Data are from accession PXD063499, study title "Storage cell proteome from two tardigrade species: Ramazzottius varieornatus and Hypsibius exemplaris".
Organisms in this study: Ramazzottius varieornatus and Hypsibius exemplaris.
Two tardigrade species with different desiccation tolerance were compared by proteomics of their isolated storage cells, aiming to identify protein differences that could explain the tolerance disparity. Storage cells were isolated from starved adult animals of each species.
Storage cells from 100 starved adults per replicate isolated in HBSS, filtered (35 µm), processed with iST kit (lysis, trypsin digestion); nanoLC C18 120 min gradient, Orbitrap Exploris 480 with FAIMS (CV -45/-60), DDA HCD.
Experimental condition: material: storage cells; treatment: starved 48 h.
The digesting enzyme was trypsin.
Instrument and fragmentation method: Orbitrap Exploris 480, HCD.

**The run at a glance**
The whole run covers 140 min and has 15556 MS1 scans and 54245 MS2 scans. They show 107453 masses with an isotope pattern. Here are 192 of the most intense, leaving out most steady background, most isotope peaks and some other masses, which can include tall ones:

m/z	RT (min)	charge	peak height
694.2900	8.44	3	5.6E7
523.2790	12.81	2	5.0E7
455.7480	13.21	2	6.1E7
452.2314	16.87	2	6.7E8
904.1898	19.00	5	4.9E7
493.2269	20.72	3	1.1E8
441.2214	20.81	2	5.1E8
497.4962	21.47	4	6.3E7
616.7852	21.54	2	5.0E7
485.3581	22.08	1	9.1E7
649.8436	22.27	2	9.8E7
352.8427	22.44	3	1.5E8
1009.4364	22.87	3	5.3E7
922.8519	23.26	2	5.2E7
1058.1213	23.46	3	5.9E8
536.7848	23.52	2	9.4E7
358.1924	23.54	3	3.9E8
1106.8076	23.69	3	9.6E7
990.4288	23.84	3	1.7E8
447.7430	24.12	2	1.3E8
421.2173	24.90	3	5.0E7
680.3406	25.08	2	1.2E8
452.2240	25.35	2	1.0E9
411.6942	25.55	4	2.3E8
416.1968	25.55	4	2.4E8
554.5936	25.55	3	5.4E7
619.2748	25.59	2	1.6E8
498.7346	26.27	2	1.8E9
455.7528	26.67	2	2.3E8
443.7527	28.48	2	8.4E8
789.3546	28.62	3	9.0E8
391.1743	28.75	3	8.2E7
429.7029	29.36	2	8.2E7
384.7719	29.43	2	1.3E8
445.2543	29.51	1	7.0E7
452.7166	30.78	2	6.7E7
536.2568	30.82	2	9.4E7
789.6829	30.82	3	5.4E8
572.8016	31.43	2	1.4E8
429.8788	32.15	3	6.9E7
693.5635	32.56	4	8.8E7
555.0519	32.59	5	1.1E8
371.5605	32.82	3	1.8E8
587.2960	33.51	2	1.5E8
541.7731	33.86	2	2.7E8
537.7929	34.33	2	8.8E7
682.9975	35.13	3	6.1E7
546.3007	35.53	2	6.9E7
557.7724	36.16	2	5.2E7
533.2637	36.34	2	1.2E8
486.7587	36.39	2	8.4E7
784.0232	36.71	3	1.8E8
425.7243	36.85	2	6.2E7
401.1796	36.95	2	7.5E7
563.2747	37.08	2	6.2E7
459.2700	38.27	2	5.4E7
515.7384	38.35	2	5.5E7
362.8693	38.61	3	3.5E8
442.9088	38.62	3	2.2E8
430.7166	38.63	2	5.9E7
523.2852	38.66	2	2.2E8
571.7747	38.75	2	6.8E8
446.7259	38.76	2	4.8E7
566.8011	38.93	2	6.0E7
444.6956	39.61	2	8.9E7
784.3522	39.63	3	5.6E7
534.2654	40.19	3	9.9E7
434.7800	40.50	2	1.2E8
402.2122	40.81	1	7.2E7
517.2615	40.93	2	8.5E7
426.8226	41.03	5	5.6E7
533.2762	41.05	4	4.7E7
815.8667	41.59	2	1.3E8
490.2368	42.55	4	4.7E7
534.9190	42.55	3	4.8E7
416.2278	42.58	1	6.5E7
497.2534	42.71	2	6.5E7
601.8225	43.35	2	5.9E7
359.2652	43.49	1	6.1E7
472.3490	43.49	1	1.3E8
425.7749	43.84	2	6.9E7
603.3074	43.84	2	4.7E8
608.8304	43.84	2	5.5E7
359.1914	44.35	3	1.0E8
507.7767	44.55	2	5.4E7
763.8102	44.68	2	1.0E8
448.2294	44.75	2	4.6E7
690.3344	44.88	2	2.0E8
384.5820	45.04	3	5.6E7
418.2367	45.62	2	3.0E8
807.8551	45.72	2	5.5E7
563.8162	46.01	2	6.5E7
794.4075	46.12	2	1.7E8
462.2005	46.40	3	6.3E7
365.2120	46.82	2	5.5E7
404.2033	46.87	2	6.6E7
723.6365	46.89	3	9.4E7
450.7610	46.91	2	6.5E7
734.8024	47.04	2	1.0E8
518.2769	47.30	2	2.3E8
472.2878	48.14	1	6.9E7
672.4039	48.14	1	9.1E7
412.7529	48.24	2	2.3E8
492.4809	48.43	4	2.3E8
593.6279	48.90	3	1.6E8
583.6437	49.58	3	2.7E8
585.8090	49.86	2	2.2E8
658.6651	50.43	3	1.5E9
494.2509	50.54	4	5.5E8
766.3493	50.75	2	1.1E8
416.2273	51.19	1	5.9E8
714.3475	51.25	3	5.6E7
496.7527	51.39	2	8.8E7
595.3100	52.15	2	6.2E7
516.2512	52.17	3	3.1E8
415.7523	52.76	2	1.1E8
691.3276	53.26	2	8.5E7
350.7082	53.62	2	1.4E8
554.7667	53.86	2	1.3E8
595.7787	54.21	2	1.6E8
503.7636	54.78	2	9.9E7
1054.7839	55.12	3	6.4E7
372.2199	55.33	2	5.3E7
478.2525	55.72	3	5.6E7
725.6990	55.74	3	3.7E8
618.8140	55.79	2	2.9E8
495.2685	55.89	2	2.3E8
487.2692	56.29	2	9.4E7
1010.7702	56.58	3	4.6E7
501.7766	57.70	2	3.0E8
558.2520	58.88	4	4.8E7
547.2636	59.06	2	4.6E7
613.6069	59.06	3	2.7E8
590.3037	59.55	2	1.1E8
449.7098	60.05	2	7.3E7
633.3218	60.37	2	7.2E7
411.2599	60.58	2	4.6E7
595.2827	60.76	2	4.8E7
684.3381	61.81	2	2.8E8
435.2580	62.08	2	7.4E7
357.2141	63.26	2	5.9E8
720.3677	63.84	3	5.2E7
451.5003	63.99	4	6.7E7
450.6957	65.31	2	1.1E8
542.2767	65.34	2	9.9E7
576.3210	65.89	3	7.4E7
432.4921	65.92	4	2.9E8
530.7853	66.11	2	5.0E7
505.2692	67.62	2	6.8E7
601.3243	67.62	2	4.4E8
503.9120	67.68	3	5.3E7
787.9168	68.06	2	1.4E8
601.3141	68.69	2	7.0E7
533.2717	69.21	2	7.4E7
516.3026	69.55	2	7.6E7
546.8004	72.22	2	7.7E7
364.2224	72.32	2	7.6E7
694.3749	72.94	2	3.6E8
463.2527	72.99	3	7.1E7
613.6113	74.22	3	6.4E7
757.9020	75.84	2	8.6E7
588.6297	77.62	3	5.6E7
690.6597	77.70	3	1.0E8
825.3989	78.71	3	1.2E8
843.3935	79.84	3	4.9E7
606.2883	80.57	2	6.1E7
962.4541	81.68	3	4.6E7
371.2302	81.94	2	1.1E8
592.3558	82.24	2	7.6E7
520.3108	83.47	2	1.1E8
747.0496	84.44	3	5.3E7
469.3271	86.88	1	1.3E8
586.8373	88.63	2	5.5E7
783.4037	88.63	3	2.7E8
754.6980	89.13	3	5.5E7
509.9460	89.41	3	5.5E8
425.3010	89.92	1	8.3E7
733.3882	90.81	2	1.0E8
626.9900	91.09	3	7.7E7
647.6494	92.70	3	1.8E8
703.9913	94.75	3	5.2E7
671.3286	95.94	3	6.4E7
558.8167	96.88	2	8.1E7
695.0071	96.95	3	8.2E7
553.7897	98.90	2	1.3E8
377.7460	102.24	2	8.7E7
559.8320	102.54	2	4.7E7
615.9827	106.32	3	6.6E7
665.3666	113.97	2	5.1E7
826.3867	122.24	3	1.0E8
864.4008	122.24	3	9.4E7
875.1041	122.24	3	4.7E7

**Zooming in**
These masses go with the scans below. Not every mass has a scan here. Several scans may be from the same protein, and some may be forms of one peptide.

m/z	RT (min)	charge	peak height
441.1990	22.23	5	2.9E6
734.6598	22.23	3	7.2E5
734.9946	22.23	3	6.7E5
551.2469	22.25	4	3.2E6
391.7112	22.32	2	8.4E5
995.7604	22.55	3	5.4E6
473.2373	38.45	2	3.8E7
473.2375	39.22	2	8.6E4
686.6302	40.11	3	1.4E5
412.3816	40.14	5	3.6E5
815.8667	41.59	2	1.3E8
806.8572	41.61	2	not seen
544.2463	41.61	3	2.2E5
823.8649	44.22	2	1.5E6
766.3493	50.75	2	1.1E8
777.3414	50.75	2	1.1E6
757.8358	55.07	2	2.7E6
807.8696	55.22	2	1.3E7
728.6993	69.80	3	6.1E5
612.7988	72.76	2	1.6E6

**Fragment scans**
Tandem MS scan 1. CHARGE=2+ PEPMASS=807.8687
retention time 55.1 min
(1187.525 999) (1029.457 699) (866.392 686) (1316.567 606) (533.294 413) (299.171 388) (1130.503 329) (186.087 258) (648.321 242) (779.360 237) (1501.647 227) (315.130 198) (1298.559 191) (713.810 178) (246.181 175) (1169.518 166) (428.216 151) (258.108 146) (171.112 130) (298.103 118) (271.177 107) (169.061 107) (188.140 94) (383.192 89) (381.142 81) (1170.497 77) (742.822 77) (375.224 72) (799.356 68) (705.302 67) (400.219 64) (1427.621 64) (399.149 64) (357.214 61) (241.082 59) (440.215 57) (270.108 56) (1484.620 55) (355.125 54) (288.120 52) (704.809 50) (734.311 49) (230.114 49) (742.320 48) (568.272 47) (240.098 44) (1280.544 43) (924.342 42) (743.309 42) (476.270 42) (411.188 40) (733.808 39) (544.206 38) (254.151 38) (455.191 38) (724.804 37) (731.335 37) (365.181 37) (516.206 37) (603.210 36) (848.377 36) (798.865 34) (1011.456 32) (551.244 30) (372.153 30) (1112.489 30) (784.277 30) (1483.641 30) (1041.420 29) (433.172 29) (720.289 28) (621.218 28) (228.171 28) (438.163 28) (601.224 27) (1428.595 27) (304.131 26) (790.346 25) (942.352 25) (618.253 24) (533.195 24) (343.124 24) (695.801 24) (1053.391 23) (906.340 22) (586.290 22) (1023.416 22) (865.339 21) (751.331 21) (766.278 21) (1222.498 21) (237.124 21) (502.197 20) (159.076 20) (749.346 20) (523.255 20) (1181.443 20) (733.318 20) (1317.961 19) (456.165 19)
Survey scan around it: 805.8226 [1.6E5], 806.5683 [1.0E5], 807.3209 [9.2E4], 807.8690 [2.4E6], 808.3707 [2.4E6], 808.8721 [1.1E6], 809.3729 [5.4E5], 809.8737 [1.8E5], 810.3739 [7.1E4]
Candidates, best first:
  IGQEGTYSMDGTEVK 99%
Source protein: SAHS6 (RvY_02421-1, A0A1D1UJP0)
Labelled peaks:
159.076 → GT internal
171.112 → b2
186.087 → GQ internal
228.171 → y2-H2O
230.114 → QE-CO internal
240.098 → QE-H2O internal
246.181 → y2
258.108 → QE internal
270.108 → EGT-H2O internal
271.177 → a3
288.120 → EGT internal
299.171 → b3
315.130 → GQE internal
357.214 → y3-H2O
372.153 → GQEG internal
375.224 → y3
400.219 → a4
411.188 → b4-NH3
428.216 → b4
476.270 → y4
533.294 → y5
568.272 → b6-H2O
648.321 → y6
713.810 → y13-H2O 2+
731.335 → b7-H2O
742.320 → y14-H2O 2+
742.822 → y14-H2O 2+ 13C
749.346 → b7
751.331 → y14 2+
779.360 → y7
798.865 → prec-H2O 2+
799.356 → prec-NH3 2+
848.377 → y8-H2O
866.392 → y8
1029.457 → y9
1112.489 → y10-H2O
1130.503 → y10
1169.518 → y11-H2O
1170.497 → y11-NH3
1187.525 → y11
1222.498 → b12-H2O
1298.559 → y12-H2O
1316.567 → y12
1483.641 → y14-H2O
1484.620 → y14-NH3
1501.647 → y14

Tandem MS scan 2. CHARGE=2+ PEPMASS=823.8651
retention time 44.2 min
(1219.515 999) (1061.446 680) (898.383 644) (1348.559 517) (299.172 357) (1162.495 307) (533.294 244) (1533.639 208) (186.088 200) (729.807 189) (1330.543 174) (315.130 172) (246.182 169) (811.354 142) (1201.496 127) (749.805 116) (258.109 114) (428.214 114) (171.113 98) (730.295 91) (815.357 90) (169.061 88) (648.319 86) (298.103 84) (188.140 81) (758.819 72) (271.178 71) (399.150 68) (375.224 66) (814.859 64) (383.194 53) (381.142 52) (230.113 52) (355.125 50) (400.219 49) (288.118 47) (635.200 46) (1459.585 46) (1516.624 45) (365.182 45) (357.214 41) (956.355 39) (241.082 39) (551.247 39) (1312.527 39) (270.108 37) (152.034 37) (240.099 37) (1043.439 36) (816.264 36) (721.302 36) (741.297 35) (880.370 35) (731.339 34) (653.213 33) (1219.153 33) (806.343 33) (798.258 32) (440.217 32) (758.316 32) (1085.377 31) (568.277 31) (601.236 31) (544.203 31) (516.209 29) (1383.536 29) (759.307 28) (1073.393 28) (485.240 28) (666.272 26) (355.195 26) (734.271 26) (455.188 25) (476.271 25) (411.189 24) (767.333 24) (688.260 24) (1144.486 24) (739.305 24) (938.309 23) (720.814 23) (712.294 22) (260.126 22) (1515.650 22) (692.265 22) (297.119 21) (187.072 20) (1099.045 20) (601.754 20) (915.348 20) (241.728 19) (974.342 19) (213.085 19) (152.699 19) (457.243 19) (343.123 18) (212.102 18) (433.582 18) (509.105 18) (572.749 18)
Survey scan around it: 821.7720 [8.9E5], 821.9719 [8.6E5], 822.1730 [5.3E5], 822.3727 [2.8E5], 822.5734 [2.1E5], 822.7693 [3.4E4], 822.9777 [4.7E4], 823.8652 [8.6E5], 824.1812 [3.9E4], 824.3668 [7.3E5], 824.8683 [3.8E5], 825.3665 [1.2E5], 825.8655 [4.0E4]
Against scan 1, the neutral mass is about 31.99 Da heavier. The peaks in common include scan 1's b2, b3, b4, y2, y3, y4, y5 and y6. Shifted by that mass: that scan's y7 to 811.354, y8 to 898.383, y9 to 1061.446, y10 to 1162.495, y11 to 1219.515.
Candidates, best first:
  IGQEGTYSM[Dioxidation]DGTEVK 90%
Source protein: SAHS6 (RvY_02421-1, A0A1D1UJP0)
Labelled peaks:
169.061 → EG-H2O internal
171.113 → b2
186.088 → GQ internal
187.072 → EG internal
230.113 → QE-CO internal
240.099 → QE-H2O internal
246.182 → y2
258.109 → QE internal
270.108 → EGT-H2O internal
271.178 → a3
288.118 → EGT internal
297.119 → GQE-H2O internal
299.172 → b3
315.130 → GQE internal
357.214 → y3-H2O
375.224 → y3
400.219 → a4
411.189 → b4-NH3
428.214 → b4
457.243 → a5
476.271 → y4
485.240 → b5
533.294 → y5
568.277 → b6-H2O
572.749 → y10-H2O 2+
601.754 → y11-NH3 2+
648.319 → y6
666.272 → y12-NH3 2+
729.807 → y13-H2O 2+
730.295 → y13-NH3 2+
731.339 → b7-H2O
758.316 → y14-H2O 2+
811.354 → y7
814.859 → prec-H2O 2+
815.357 → prec-NH3 2+
880.370 → y8-H2O
898.383 → y8
1043.439 → y9-H2O
1061.446 → y9
1144.486 → y10-H2O
1162.495 → y10
1201.496 → y11-H2O
1219.515 → y11
1330.543 → y12-H2O
1348.559 → y12
1383.536 → b13-H2O
1459.585 → y13-NH3
1516.624 → y14-NH3
1533.639 → y14

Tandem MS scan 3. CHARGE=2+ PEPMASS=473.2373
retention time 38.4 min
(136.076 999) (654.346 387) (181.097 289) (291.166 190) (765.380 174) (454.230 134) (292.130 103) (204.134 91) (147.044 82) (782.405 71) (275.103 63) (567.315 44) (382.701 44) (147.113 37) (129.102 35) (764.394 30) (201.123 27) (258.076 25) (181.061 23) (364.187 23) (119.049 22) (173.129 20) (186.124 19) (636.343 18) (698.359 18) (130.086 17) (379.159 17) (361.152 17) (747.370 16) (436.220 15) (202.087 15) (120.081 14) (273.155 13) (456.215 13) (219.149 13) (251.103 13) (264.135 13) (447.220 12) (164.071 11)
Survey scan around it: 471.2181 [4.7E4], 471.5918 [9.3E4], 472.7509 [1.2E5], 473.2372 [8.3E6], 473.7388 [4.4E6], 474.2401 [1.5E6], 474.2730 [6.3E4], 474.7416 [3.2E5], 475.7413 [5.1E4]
Candidates, best first:
  YQSLYSGK 99%
Source protein: SAHS6 (RvY_02421-1, A0A1D1UJP0)
Labelled peaks:
129.102 → y1-H2O
130.086 → y1-NH3
136.076 → imm(Y)
147.113 → y1
173.129 → SL-CO internal
186.124 → y2-H2O
201.123 → SL internal
204.134 → y2
251.103 → YS internal
264.135 → a2
273.155 → y3-H2O
275.103 → b2-NH3
291.166 → y3
292.130 → b2
361.152 → b3-H2O
364.187 → SLY internal
379.159 → b3
382.701 → y7-H2O 2+
436.220 → y4-H2O
454.230 → y4
567.315 → y5
654.346 → y6
764.394 → y7-H2O
765.380 → y7-NH3
782.405 → y7

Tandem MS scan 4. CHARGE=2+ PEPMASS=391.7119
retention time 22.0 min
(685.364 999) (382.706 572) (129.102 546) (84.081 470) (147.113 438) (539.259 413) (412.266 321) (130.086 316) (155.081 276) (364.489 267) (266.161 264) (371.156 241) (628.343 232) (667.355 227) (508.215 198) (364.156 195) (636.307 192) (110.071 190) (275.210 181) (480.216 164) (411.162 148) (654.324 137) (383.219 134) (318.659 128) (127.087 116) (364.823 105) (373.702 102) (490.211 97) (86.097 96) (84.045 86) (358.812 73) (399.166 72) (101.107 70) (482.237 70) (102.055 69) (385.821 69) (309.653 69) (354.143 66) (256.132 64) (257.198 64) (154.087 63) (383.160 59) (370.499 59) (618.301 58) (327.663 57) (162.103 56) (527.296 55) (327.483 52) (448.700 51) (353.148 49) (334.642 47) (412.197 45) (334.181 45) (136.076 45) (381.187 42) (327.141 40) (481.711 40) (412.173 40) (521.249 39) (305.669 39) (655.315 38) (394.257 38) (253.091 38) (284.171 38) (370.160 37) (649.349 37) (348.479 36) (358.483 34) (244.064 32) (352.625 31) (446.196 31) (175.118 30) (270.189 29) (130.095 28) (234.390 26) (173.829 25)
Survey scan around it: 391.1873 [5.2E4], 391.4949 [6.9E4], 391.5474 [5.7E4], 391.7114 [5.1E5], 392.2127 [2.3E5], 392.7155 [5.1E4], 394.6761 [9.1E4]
Candidates, best first:
  PGTDHKK 99%
Source protein: SAHS6 (RvY_02421-1, A0A1D1UJP0)
Labelled peaks:
84.081 → imm(K-NH3)
101.107 → imm(K)
110.071 → imm(H)
127.087 → a2
129.102 → y1-H2O
130.086 → y1-NH3
147.113 → y1
155.081 → b2
253.091 → DH internal
256.132 → b3
257.198 → y2-H2O
266.161 → HK internal
275.210 → y2
305.669 → y5-H2O 2+
309.653 → b6-H2O 2+
318.659 → b6 2+
334.181 → y6-H2O 2+
353.148 → b4-H2O
354.143 → TDH internal
371.156 → b4
381.187 → DHK internal
382.706 → prec-H2O 2+
394.257 → y3-H2O
411.162 → GTDH internal
412.266 → y3
482.237 → TDHK internal
490.211 → b5-H2O
508.215 → b5
527.296 → y4
618.301 → b6-H2O
628.343 → y5
636.307 → b6
667.355 → y6-H2O
685.364 → y6

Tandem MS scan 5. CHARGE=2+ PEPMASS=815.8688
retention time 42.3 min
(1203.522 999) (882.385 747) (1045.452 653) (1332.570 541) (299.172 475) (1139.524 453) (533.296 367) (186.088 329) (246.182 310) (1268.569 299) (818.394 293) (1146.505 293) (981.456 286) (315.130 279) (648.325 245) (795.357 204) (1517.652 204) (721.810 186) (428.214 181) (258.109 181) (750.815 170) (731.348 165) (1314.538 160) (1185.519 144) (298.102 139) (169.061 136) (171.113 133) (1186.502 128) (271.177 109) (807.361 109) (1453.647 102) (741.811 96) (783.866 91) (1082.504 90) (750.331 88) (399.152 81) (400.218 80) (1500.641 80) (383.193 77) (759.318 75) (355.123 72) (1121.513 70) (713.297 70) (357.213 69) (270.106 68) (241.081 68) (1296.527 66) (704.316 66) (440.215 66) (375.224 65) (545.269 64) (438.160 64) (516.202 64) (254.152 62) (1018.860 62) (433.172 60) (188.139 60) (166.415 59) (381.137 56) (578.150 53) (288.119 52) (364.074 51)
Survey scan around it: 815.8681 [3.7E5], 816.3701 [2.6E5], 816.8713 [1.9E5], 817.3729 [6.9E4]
Against scan 1, this peptide measures about 16.00 Da heavier. Shared peaks include that scan's b2, b3, b4, y2, y3, y5 and y6. Shifted by that mass: that scan's y7 to 795.357, y8 to 882.385, y9 to 1045.452, y10 to 1146.505, y11 to 1203.522.
Candidates, best first:
  IGQEGTYSM[Oxidation]DGTEVK 99%
Source protein: SAHS6 (RvY_02421-1, A0A1D1UJP0)
Labelled peaks:
171.113 → b2
186.088 → GQ internal
246.182 → y2
258.109 → QE internal
271.177 → a3
288.119 → EGT internal
299.172 → b3
315.130 → GQE internal
357.213 → y3-H2O
375.224 → y3
400.218 → a4
428.214 → b4
533.296 → y5
648.325 → y6
721.810 → y13-H2O 2+
731.348 → b7-H2O
750.331 → y14-H2O 2+
750.815 → y14-NH3 2+
759.318 → y14 2+
783.866 → prec-CH4SO 2+
795.357 → y7
807.361 → prec-NH3 2+
818.394 → y8-CH4SO
882.385 → y8
981.456 → y9-CH4SO
1045.452 → y9
1082.504 → y10-CH4SO
1139.524 → y11-CH4SO
1146.505 → y10
1185.519 → y11-H2O
1186.502 → y11-NH3
1203.522 → y11
1268.569 → y12-CH4SO
1314.538 → y12-H2O
1332.570 → y12
1453.647 → y14-CH4SO
1500.641 → y14-NH3
1517.652 → y14

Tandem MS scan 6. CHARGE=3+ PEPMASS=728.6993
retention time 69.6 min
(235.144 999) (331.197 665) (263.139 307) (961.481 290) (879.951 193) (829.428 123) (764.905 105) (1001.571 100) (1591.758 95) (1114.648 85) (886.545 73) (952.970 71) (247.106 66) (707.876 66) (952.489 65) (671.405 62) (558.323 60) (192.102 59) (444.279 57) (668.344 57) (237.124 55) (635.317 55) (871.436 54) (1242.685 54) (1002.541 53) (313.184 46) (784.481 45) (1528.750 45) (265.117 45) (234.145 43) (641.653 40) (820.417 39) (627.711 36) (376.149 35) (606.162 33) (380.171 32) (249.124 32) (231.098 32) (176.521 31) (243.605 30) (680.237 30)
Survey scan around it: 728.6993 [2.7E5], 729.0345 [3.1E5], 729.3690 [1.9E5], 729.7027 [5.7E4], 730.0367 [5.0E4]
Candidates, best first:
  YVYTENGDQLDSKLNIPSK 99%
Source protein: SAHS6 (RvY_02421-1, A0A1D1UJP0)
Labelled peaks:
231.098 → TE internal
234.145 → y2
235.144 → a2
237.124 → YT-CO internal
247.106 → YT-H2O internal
263.139 → b2
265.117 → YT internal
313.184 → y3-H2O
331.197 → y3
444.279 → y4
558.323 → y5
671.405 → y6
707.876 → y13 2+
764.905 → y14 2+
820.417 → y15-H2O 2+
829.428 → y15 2+
871.436 → y16-NH3 2+
879.951 → y16 2+
886.545 → y8
952.489 → y17-H2O 2+
952.970 → y17-NH3 2+
961.481 → y17 2+
1001.571 → y9
1114.648 → y10
1242.685 → y11

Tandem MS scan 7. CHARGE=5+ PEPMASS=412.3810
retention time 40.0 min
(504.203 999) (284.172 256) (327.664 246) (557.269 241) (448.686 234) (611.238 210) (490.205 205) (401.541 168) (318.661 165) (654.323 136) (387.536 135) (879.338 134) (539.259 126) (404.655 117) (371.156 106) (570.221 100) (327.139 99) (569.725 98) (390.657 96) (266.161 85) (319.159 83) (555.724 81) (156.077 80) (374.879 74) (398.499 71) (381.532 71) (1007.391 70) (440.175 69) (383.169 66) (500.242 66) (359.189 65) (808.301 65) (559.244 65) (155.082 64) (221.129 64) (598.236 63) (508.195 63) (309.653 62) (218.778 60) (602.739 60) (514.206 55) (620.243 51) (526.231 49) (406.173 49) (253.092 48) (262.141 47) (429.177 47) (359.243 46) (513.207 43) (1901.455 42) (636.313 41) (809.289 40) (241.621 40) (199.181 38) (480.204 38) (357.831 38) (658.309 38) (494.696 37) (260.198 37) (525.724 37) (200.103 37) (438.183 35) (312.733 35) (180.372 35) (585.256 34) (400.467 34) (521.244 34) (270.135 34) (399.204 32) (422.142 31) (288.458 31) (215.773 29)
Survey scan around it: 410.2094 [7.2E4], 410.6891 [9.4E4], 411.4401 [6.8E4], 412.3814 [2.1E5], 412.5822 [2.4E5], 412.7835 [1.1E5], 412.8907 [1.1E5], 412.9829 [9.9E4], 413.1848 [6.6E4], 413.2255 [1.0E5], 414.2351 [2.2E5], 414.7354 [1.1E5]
Candidates, best first:
  EGDSHYHAQMTFPGTDHK 90%
Source protein: SAHS6 (RvY_02421-1, A0A1D1UJP0)
Labelled peaks:
155.082 → PG internal
200.103 → y3 2+
218.778 → y6 3+
241.621 → y4-H2O 2+
253.092 → DH internal
266.161 → y2-H2O
270.135 → y5-H2O 2+
284.172 → y2
318.661 → y6-H2O 2+
327.664 → y6 2+
371.156 → PGTD internal
404.655 → b7-H2O 2+
440.175 → b8-H2O 2+
500.242 → y4
504.203 → b9-H2O 2+
513.207 → b9 2+
539.259 → y5-H2O
557.269 → y5
569.725 → b10-H2O 2+
620.243 → b11-H2O 2+
636.313 → y6-H2O
654.323 → y6
808.301 → b7-H2O
879.338 → b8-H2O
1007.391 → b9-H2O

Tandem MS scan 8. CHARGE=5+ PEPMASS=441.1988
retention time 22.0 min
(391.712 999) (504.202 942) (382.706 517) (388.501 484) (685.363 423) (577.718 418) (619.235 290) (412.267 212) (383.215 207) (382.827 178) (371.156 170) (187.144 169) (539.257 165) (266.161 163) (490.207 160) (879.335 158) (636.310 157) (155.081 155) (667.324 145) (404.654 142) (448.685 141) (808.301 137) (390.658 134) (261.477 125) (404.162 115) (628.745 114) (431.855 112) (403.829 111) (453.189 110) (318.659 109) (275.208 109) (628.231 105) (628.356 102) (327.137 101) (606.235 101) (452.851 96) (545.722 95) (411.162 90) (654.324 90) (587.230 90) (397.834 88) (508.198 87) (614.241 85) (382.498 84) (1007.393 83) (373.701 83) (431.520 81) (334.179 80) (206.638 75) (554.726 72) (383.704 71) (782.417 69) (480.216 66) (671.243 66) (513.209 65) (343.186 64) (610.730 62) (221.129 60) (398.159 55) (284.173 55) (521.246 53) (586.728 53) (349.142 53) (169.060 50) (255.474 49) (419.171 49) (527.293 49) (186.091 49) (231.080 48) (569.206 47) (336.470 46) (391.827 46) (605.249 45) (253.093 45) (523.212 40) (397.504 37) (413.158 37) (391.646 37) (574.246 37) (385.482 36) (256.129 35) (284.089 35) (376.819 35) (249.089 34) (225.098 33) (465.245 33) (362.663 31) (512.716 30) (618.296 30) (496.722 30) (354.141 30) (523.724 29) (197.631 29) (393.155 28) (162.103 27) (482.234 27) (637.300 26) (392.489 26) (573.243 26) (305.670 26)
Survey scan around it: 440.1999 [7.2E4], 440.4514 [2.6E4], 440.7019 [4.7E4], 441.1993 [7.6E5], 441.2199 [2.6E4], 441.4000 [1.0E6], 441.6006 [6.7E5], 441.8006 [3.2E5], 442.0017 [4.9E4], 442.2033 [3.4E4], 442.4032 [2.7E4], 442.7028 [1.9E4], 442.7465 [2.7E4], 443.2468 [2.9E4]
Against scan 4, the neutral mass is about 1419.55 Da heavier. Shared peaks include scan 4's y2, y3, y4 and y6.
Candidates, best first:
  EGDSHYHAQM[Oxidation]TFPGTDHKK 90%
Source protein: SAHS6 (RvY_02421-1, A0A1D1UJP0)
Labelled peaks:
155.081 → PG internal
169.060 → b2-H2O
206.638 → y3 2+
225.098 → SH internal
231.080 → M[Oxidation]T-H2O internal
249.089 → M[Oxidation]T internal
253.093 → DH internal
256.129 → PGT internal
261.477 → y7 3+
266.161 → HK internal
275.208 → y2
284.089 → b3-H2O
305.670 → y5-H2O 2+
334.179 → y6-H2O 2+
343.186 → y6 2+
354.141 → TDH internal
371.156 → PGTD internal
382.706 → y7-H2O 2+
391.712 → y7 2+
404.654 → b7-H2O 2+
411.162 → GTDH internal
412.267 → y3
465.245 → y8 2+
482.234 → TDHK internal
504.202 → b9-H2O 2+
513.209 → b9 2+
527.293 → y4
577.718 → b10-H2O 2+
586.728 → b10 2+
628.745 → b11-NH3 2+
636.310 → PGTDHK internal
671.243 → b6-H2O
685.363 → y6
782.417 → y7
808.301 → b7-H2O
879.335 → b8-H2O
1007.393 → b9-H2O

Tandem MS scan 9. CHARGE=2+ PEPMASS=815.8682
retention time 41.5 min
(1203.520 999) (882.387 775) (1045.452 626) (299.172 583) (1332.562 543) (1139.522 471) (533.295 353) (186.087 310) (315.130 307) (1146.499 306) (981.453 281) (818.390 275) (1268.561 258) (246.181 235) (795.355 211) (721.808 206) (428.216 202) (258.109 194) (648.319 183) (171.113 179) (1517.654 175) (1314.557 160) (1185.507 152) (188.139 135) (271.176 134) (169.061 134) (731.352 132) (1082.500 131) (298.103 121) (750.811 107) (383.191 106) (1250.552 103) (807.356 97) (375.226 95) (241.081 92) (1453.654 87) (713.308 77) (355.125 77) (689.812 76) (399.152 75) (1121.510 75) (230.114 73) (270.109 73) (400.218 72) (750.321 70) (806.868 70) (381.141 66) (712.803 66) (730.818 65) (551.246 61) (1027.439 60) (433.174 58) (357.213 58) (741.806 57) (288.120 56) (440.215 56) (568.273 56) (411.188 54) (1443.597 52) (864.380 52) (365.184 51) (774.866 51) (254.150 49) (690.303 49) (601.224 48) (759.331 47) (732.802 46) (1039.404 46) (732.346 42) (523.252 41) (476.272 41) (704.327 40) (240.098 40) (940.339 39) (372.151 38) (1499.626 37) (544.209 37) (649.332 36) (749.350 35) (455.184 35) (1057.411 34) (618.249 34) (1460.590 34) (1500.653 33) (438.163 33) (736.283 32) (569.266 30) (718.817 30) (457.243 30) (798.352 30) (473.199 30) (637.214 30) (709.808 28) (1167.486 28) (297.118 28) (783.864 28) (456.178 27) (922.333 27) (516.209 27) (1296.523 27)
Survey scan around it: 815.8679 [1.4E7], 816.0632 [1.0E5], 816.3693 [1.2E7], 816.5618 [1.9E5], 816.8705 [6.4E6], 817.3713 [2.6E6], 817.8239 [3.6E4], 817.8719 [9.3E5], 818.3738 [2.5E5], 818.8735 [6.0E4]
The same precursor as scan 5. The peaks in common include scan 5's y7, y8, y9, y10, y11, y12, y14 and y14 2+.
Candidates, best first:
  IGQEGTYSM[Oxidation]DGTEVK 99%
Source protein: SAHS6 (RvY_02421-1, A0A1D1UJP0)
Labelled peaks:
171.113 → b2
186.087 → GQ internal
230.114 → QE-CO internal
240.098 → QE-H2O internal
246.181 → y2
258.109 → QE internal
270.109 → EGT-H2O internal
271.176 → a3
288.120 → EGT internal
297.118 → GQE-H2O internal
299.172 → b3
315.130 → GQE internal
357.213 → y3-H2O
372.151 → GQEG internal
375.226 → y3
400.218 → a4
411.188 → b4-NH3
428.216 → b4
476.272 → y4
533.295 → y5
568.273 → b6-H2O
648.319 → y6
721.808 → y13-H2O 2+
730.818 → y13 2+
749.350 → b7
750.321 → y14-H2O 2+
750.811 → y14-NH3 2+
759.331 → y14 2+
783.864 → prec-CH4SO 2+
795.355 → y7
806.868 → prec-H2O 2+
807.356 → prec-NH3 2+
818.390 → y8-CH4SO
864.380 → y8-H2O
882.387 → y8
981.453 → y9-CH4SO
1027.439 → y9-H2O
1045.452 → y9
1082.500 → y10-CH4SO
1139.522 → y11-CH4SO
1146.499 → y10
1185.507 → y11-H2O
1203.520 → y11
1268.561 → y12-CH4SO
1314.557 → y12-H2O
1332.562 → y12
1443.597 → y13-NH3
1453.654 → y14-CH4SO
1499.626 → y14-H2O
1517.654 → y14

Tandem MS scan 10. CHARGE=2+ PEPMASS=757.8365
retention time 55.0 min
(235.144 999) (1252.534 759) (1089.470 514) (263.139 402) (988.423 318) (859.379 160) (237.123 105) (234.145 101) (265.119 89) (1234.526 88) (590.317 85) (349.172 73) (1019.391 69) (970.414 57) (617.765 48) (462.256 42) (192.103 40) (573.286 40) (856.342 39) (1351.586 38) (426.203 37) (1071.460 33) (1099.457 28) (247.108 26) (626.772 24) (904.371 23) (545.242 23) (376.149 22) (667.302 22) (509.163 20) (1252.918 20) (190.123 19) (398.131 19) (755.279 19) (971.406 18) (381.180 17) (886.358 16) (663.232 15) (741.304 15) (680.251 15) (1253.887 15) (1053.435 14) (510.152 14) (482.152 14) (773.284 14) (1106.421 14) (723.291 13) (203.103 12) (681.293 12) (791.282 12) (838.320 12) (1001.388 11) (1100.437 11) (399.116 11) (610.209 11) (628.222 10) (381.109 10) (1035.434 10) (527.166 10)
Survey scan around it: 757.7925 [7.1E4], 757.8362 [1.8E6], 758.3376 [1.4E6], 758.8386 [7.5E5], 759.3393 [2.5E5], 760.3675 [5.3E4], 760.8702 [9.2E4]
Against scan 6, this peptide measures about 669.42 Da lighter. Recurring here: that scan's b2 and y2. Moved by the same mass, divided by the ion's charge: that scan's y16 2+ to 545.242 (y10 2+ here), y17 2+ to 626.772 (y11 2+ here).
Candidates, best first:
  YVYTEN[Ammonia-loss]GDQLDSK 70%
Source protein: SAHS6 (RvY_02421-1, A0A1D1UJP0), if the peptide is right
Labelled peaks:
234.145 → y2
235.144 → a2
237.123 → YT-CO internal
247.108 → YT-H2O internal
263.139 → b2
265.119 → YT internal
349.172 → y3
398.131 → N[Ammonia-loss]GDQ internal
399.116 → EN[Ammonia-loss]GD internal
426.203 → b3
462.256 → y4
545.242 → y10 2+
573.286 → y5-NH3
590.317 → y5
617.765 → y11-H2O 2+
626.772 → y11 2+
667.302 → y12-H2O 2+
859.379 → y8
970.414 → y9-H2O
988.423 → y9
1071.460 → y10-H2O
1089.470 → y10
1234.526 → y11-H2O
1252.534 → y11

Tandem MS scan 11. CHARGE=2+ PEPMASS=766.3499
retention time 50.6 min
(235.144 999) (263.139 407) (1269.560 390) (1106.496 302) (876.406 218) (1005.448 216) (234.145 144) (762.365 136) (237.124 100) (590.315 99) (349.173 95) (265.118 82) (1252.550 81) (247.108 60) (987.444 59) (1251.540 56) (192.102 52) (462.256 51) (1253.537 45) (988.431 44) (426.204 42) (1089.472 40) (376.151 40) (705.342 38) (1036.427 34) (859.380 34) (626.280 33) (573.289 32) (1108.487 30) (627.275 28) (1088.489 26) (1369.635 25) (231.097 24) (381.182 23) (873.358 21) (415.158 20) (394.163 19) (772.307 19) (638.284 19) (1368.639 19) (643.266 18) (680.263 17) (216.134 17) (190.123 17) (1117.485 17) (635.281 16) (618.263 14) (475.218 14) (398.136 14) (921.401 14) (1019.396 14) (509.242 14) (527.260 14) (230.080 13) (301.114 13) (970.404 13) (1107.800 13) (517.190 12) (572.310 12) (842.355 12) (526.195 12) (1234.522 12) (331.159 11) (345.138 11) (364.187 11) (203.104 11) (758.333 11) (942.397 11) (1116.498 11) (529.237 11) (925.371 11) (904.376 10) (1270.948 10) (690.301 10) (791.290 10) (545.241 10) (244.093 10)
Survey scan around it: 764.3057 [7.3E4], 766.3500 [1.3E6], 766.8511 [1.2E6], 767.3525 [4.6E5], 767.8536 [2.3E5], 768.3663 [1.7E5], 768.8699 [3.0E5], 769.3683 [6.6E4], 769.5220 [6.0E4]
Against scan 6, this peptide measures about 652.39 Da lighter. The peaks in common include scan 6's b2 and y2. Shifted by that mass, divided by the ion's charge: that scan's y9 to 349.173 (y3 here), y10 to 462.256 (y4 here), y17 2+ to 635.281 (y11 2+ here).
Candidates, best first:
  YVYTENGDQLDSK 99%
Source protein: SAHS6 (RvY_02421-1, A0A1D1UJP0)
Labelled peaks:
203.104 → TE-CO internal
216.134 → y2-H2O
231.097 → TE internal
234.145 → y2
235.144 → a2
237.124 → YT-CO internal
244.093 → EN internal
247.108 → YT-H2O internal
263.139 → b2
265.118 → YT internal
301.114 → ENG internal
331.159 → y3-H2O
349.173 → y3
364.187 → VYT internal
376.151 → YTE-H2O internal
394.163 → YTE internal
415.158 → NGDQ internal
426.204 → b3
462.256 → y4
509.242 → b4-H2O
545.241 → y10-NH3 2+
572.310 → y5-H2O
573.289 → y5-NH3
590.315 → y5
626.280 → y11-H2O 2+
635.281 → y11 2+
638.284 → b5-H2O
705.342 → y6
762.365 → y7
859.380 → y8-NH3
876.406 → y8
987.444 → y9-H2O
988.431 → y9-NH3
1005.448 → y9
1088.489 → y10-H2O
1089.472 → y10-NH3
1106.496 → y10
1251.540 → y11-H2O
1252.550 → y11-H2O 13C
1269.560 → y11
1368.639 → y12
1369.635 → y12 13C

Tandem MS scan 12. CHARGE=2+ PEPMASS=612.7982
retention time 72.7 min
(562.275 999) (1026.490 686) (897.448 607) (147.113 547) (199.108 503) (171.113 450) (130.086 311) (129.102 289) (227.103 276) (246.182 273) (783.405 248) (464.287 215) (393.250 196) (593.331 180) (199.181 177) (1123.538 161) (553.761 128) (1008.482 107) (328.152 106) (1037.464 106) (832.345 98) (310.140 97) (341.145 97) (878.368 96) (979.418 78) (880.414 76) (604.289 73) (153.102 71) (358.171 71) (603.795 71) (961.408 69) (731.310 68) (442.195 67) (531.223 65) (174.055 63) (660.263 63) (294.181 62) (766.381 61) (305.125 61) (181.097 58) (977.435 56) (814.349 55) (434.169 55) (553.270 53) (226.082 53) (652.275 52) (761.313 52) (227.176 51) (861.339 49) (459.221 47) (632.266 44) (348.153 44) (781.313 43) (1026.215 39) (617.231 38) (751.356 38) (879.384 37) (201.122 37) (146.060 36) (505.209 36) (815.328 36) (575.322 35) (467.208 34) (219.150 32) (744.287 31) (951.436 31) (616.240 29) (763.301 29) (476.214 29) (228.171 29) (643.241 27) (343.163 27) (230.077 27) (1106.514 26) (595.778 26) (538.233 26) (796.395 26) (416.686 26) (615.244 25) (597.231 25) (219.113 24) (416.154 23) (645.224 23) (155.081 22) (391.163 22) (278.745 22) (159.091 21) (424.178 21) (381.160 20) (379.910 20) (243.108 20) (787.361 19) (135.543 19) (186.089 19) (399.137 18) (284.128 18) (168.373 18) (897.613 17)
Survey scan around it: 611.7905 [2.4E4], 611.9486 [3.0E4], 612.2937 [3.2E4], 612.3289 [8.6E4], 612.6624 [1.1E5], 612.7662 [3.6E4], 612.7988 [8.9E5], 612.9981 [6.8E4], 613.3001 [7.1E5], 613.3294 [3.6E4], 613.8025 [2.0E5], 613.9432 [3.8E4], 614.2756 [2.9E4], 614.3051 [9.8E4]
Candidates, best first:
  TPENW[Trp->Kynurenin]EAFVK 90%
Source protein: SAHS6 (RvY_02421-1, A0A1D1UJP0)
Labelled peaks:
129.102 → y1-H2O
130.086 → y1-NH3
147.113 → y1
159.091 → imm(W)
171.113 → a2
181.097 → b2-H2O
199.108 → b2
219.113 → AF internal
227.103 → PE internal
228.171 → y2-H2O
246.182 → y2
305.125 → NW[Trp->Kynurenin] internal
310.140 → b3-H2O
328.152 → b3
341.145 → PEN internal
348.153 → EAF internal
391.163 → W[Trp->Kynurenin]EA internal
393.250 → y3
416.154 → ENW[Trp->Kynurenin]-H2O internal
434.169 → ENW[Trp->Kynurenin] internal
442.195 → b4
464.287 → y4
531.223 → PENW[Trp->Kynurenin] internal
538.233 → W[Trp->Kynurenin]EAF internal
553.270 → y9-H2O 2+
553.761 → y9-NH3 2+
562.275 → y9 2+
575.322 → y5-H2O
593.331 → y5
603.795 → prec-H2O 2+
604.289 → prec-NH3 2+
615.244 → b5-NH3
632.266 → b5
660.263 → PENW[Trp->Kynurenin]E internal
744.287 → b6-NH3
761.313 → b6
766.381 → y6-NH3
783.405 → y6
815.328 → b7-NH3
832.345 → b7
880.414 → y7-NH3
897.448 → y7
961.408 → b8-H2O
979.418 → b8
1008.482 → y8-H2O
1026.490 → y8
1106.514 → y9-NH3
1123.538 → y9

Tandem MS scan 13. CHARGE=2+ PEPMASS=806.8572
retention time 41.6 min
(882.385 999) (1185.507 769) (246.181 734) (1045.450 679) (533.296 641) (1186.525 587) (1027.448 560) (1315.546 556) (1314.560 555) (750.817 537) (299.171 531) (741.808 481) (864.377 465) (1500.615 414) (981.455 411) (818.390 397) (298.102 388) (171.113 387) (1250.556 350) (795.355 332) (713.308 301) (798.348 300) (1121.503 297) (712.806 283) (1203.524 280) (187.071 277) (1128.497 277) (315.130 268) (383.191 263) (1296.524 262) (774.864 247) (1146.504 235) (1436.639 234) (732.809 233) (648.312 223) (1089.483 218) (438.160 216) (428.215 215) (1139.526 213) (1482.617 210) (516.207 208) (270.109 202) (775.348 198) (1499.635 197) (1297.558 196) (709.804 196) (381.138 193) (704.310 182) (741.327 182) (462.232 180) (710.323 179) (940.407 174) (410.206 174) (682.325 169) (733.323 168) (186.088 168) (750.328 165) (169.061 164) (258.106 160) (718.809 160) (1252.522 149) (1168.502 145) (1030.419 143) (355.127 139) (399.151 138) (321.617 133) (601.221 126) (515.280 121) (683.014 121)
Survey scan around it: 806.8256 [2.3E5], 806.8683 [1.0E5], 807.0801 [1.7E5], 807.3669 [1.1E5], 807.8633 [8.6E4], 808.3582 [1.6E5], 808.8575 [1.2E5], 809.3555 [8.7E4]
Against scan 9, the neutral mass is about 18.02 Da lighter. Recurring here: that scan's b3, b4, y2, y5, y6, y7, y8 and y9. Moved by the same mass, divided by the ion's charge: scan 9's y10 to 1128.497, y11 to 1185.507, y12 to 1314.560, y14 to 1499.635, y14 2+ to 750.328.
Candidates, best first:
  IGQEGT[Dehydrated]YSM[Oxidation]DGTEVK 65%
  IGQEGTYS[Dehydrated]M[Oxidation]DGTEVK 15%
  IGQE[Dehydrated]GTYSM[Oxidation]DGTEVK 5%
These differ only in where the modification sits.
Source protein: SAHS6 (RvY_02421-1, A0A1D1UJP0)
Labelled peaks (best match):
169.061 → EG-H2O internal
171.113 → b2
186.088 → GQ internal
187.071 → EG internal
246.181 → y2
258.106 → QE internal
270.109 → EGT[Dehydrated] internal
299.171 → b3
315.130 → GQE internal
410.206 → b4-H2O
428.215 → b4
515.280 → y5-H2O
533.296 → y5
648.312 → y6
712.806 → y13-H2O 2+
713.308 → y13-H2O 2+ 13C
741.808 → y14-NH3 2+
750.328 → y14 2+
774.864 → prec-CH4SO 2+
795.355 → y7
798.348 → prec-NH3 2+
818.390 → y8-CH4SO
864.377 → y8-H2O
882.385 → y8
981.455 → y9-CH4SO
1027.448 → y9-H2O
1045.450 → y9
1128.497 → y10
1185.507 → y11
1250.556 → y12-CH4SO
1314.560 → y12
1482.617 → y14-NH3
1499.635 → y14

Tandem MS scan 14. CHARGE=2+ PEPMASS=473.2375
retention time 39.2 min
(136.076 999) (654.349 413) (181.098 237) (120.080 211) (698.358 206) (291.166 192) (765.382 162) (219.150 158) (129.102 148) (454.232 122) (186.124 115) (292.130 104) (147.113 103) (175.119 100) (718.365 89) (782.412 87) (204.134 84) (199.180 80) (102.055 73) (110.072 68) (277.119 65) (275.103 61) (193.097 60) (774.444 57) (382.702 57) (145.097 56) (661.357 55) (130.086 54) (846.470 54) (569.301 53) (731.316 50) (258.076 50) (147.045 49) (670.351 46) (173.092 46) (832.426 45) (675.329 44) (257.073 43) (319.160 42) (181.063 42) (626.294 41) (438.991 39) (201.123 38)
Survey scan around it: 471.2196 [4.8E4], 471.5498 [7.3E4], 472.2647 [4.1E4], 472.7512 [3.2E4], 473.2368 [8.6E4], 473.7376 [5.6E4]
The same precursor as scan 3. The peaks in common include that scan's b2, y1, y2, y3, y4, y6 and y7.
Candidates, best first:
  YQSLYSGK 99%
Source protein: SAHS6 (RvY_02421-1, A0A1D1UJP0)
Labelled peaks:
129.102 → y1-H2O
130.086 → y1-NH3
136.076 → imm(Y)
147.113 → y1
186.124 → y2-H2O
201.123 → SL internal
204.134 → y2
275.103 → b2-NH3
291.166 → y3
292.130 → b2
319.160 → y6-NH3 2+
382.702 → y7-H2O 2+
454.232 → y4
654.349 → y6
765.382 → y7-NH3
782.412 → y7

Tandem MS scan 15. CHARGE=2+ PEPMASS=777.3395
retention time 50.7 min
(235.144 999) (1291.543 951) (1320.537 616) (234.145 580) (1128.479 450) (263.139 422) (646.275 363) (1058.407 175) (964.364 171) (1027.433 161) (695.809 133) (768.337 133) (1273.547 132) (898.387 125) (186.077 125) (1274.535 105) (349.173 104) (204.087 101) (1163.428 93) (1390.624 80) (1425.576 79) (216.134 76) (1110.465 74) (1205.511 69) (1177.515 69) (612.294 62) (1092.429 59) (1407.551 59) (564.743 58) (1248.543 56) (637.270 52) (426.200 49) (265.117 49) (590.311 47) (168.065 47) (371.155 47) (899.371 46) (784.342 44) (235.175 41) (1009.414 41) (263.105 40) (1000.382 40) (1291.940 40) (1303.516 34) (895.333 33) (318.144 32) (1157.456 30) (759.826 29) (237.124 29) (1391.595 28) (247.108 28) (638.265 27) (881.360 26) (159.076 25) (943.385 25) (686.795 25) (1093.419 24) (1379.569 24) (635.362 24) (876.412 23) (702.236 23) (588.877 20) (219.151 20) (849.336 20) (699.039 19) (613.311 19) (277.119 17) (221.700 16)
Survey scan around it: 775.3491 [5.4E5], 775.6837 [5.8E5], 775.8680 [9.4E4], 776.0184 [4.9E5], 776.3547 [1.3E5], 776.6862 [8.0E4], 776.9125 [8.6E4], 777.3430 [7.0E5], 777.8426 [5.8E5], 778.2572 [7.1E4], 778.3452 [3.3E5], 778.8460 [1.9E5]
Relative to scan 11, this peptide measures about 21.98 Da heavier. Recurring here: that scan's b2, b3, y2, y3 and y5. Moved by the same mass: that scan's y7 to 784.342, y8 to 898.387, y9 to 1027.433, y10 to 1128.479, y11 to 1291.543.
Candidates, best first:
  YVYTENGDQLDSK with a sodium ion in place of a proton (+21.982 Da); the site is not settled 90%
Source protein: SAHS6 (RvY_02421-1, A0A1D1UJP0)
Labelled peaks:
216.134 → y2-H2O
234.145 → y2
235.144 → a2
237.124 → YT-CO internal
247.108 → YT-H2O internal
263.139 → b2
265.117 → YT internal
349.173 → y3
426.200 → b3
564.743 → y10 2+
590.311 → y5
637.270 → y11-H2O 2+
646.275 → y11 2+
686.795 → y12-H2O 2+
695.809 → y12 2+
768.337 → prec-H2O 2+
784.342 → y7
881.360 → y8-NH3
898.387 → y8
964.364 → b8
1009.414 → y9-H2O
1027.433 → y9
1092.429 → b9
1110.465 → y10-H2O
1128.479 → y10
1177.515 → a10
1205.511 → b10
1291.543 → y11
1303.516 → b11-NH3
1320.537 → b11
1390.624 → y12

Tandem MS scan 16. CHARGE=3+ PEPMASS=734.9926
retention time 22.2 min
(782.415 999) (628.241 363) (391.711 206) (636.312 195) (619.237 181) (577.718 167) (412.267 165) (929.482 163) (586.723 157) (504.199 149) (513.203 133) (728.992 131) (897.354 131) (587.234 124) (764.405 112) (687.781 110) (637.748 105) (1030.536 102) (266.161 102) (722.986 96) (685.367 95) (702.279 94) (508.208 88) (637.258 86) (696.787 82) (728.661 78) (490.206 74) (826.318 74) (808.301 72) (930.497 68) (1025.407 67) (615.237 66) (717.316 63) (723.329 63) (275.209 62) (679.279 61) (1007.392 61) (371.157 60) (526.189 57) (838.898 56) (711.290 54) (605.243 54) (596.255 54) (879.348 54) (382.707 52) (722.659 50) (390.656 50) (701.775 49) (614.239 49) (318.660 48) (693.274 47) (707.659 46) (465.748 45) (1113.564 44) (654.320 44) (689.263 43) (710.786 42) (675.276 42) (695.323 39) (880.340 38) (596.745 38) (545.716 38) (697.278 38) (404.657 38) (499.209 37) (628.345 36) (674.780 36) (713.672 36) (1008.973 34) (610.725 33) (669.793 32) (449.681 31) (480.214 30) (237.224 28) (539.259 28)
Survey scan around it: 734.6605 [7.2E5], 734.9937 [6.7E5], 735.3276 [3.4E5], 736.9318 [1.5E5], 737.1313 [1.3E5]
Candidates, best first:
  EGDSHYHAQM[Oxidation]TFPGTDHKK with an M+1 precursor 99%
Source protein: SAHS6 (RvY_02421-1, A0A1D1UJP0)
Labelled peaks:
266.161 → HK internal
275.209 → y2
371.157 → PGTD internal
382.707 → y7-H2O 2+
391.711 → y7 2+
404.657 → b7-H2O 2+
412.267 → y3
504.199 → b9-H2O 2+
513.203 → b9 2+
526.189 → b5
577.718 → b10-H2O 2+
586.723 → b10 2+
628.241 → b11-H2O 2+
628.345 → y5
636.312 → PGTDHK internal
637.258 → b11 2+
685.367 → y6
689.263 → b6
701.775 → b12-H2O 2+
702.279 → b12-NH3 2+
710.786 → b12 2+
711.290 → b12 2+ 13C
728.661 → prec-H2O 3+
728.992 → prec-NH3 3+
764.405 → y7-H2O
782.415 → y7
808.301 → b7-H2O
826.318 → b7
838.898 → y14 2+
879.348 → b8-H2O
897.354 → b8
929.482 → y8
1007.392 → b9-H2O
1025.407 → b9
1030.536 → y9

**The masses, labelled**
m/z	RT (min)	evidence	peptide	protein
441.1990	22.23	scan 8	EGDSHYHAQM[Oxidation]TFPGTDHKK	SAHS6 (A0A1D1UJP0)
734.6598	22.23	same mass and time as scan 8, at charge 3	EGDSHYHAQM[Oxidation]TFPGTDHKK	SAHS6 (A0A1D1UJP0)
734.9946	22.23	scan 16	EGDSHYHAQM[Oxidation]TFPGTDHKK with an M+1 precursor	SAHS6 (A0A1D1UJP0)
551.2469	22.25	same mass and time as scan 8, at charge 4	EGDSHYHAQM[Oxidation]TFPGTDHKK	SAHS6 (A0A1D1UJP0)
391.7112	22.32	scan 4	PGTDHKK	SAHS6 (A0A1D1UJP0)
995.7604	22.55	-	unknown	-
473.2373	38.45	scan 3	YQSLYSGK	SAHS6 (A0A1D1UJP0)
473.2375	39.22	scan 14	YQSLYSGK	SAHS6 (A0A1D1UJP0)
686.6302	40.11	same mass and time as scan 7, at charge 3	EGDSHYHAQMTFPGTDHK	SAHS6 (A0A1D1UJP0)
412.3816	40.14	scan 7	EGDSHYHAQMTFPGTDHK	SAHS6 (A0A1D1UJP0)
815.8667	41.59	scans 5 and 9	IGQEGTYSM[Oxidation]DGTEVK	SAHS6 (A0A1D1UJP0)
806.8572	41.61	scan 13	IGQEGT[Dehydrated]YSM[Oxidation]DGTEVK (site uncertain)	SAHS6 (A0A1D1UJP0)
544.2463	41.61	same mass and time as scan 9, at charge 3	IGQEGTYSM[Oxidation]DGTEVK	SAHS6 (A0A1D1UJP0)
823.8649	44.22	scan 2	IGQEGTYSM[Dioxidation]DGTEVK	SAHS6 (A0A1D1UJP0)
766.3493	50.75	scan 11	YVYTENGDQLDSK	SAHS6 (A0A1D1UJP0)
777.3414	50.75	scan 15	YVYTENGDQLDSK and a sodium ion in place of a proton (+21.982 Da), position not fixed by the fragments	SAHS6 (A0A1D1UJP0)
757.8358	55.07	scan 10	YVYTEN[Ammonia-loss]GDQLDSK (uncertain)	SAHS6 (A0A1D1UJP0), if the peptide is right
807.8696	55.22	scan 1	IGQEGTYSMDGTEVK	SAHS6 (A0A1D1UJP0)
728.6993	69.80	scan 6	YVYTENGDQLDSKLNIPSK	SAHS6 (A0A1D1UJP0)
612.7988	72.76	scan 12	TPENW[Trp->Kynurenin]EAFVK	SAHS6 (A0A1D1UJP0)

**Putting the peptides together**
- Scans 1, 2, 3, 4, 5, 6, 7, 8, 9, 11, 12, 13, 14, 15 and 16: 8 peptides of SAHS6 (RvY_02421-1, A0A1D1UJP0). These scans cover residues 44-53, 61-68, 78-96 and 102-135 of its 172 residues. Scan 10 may belong here too.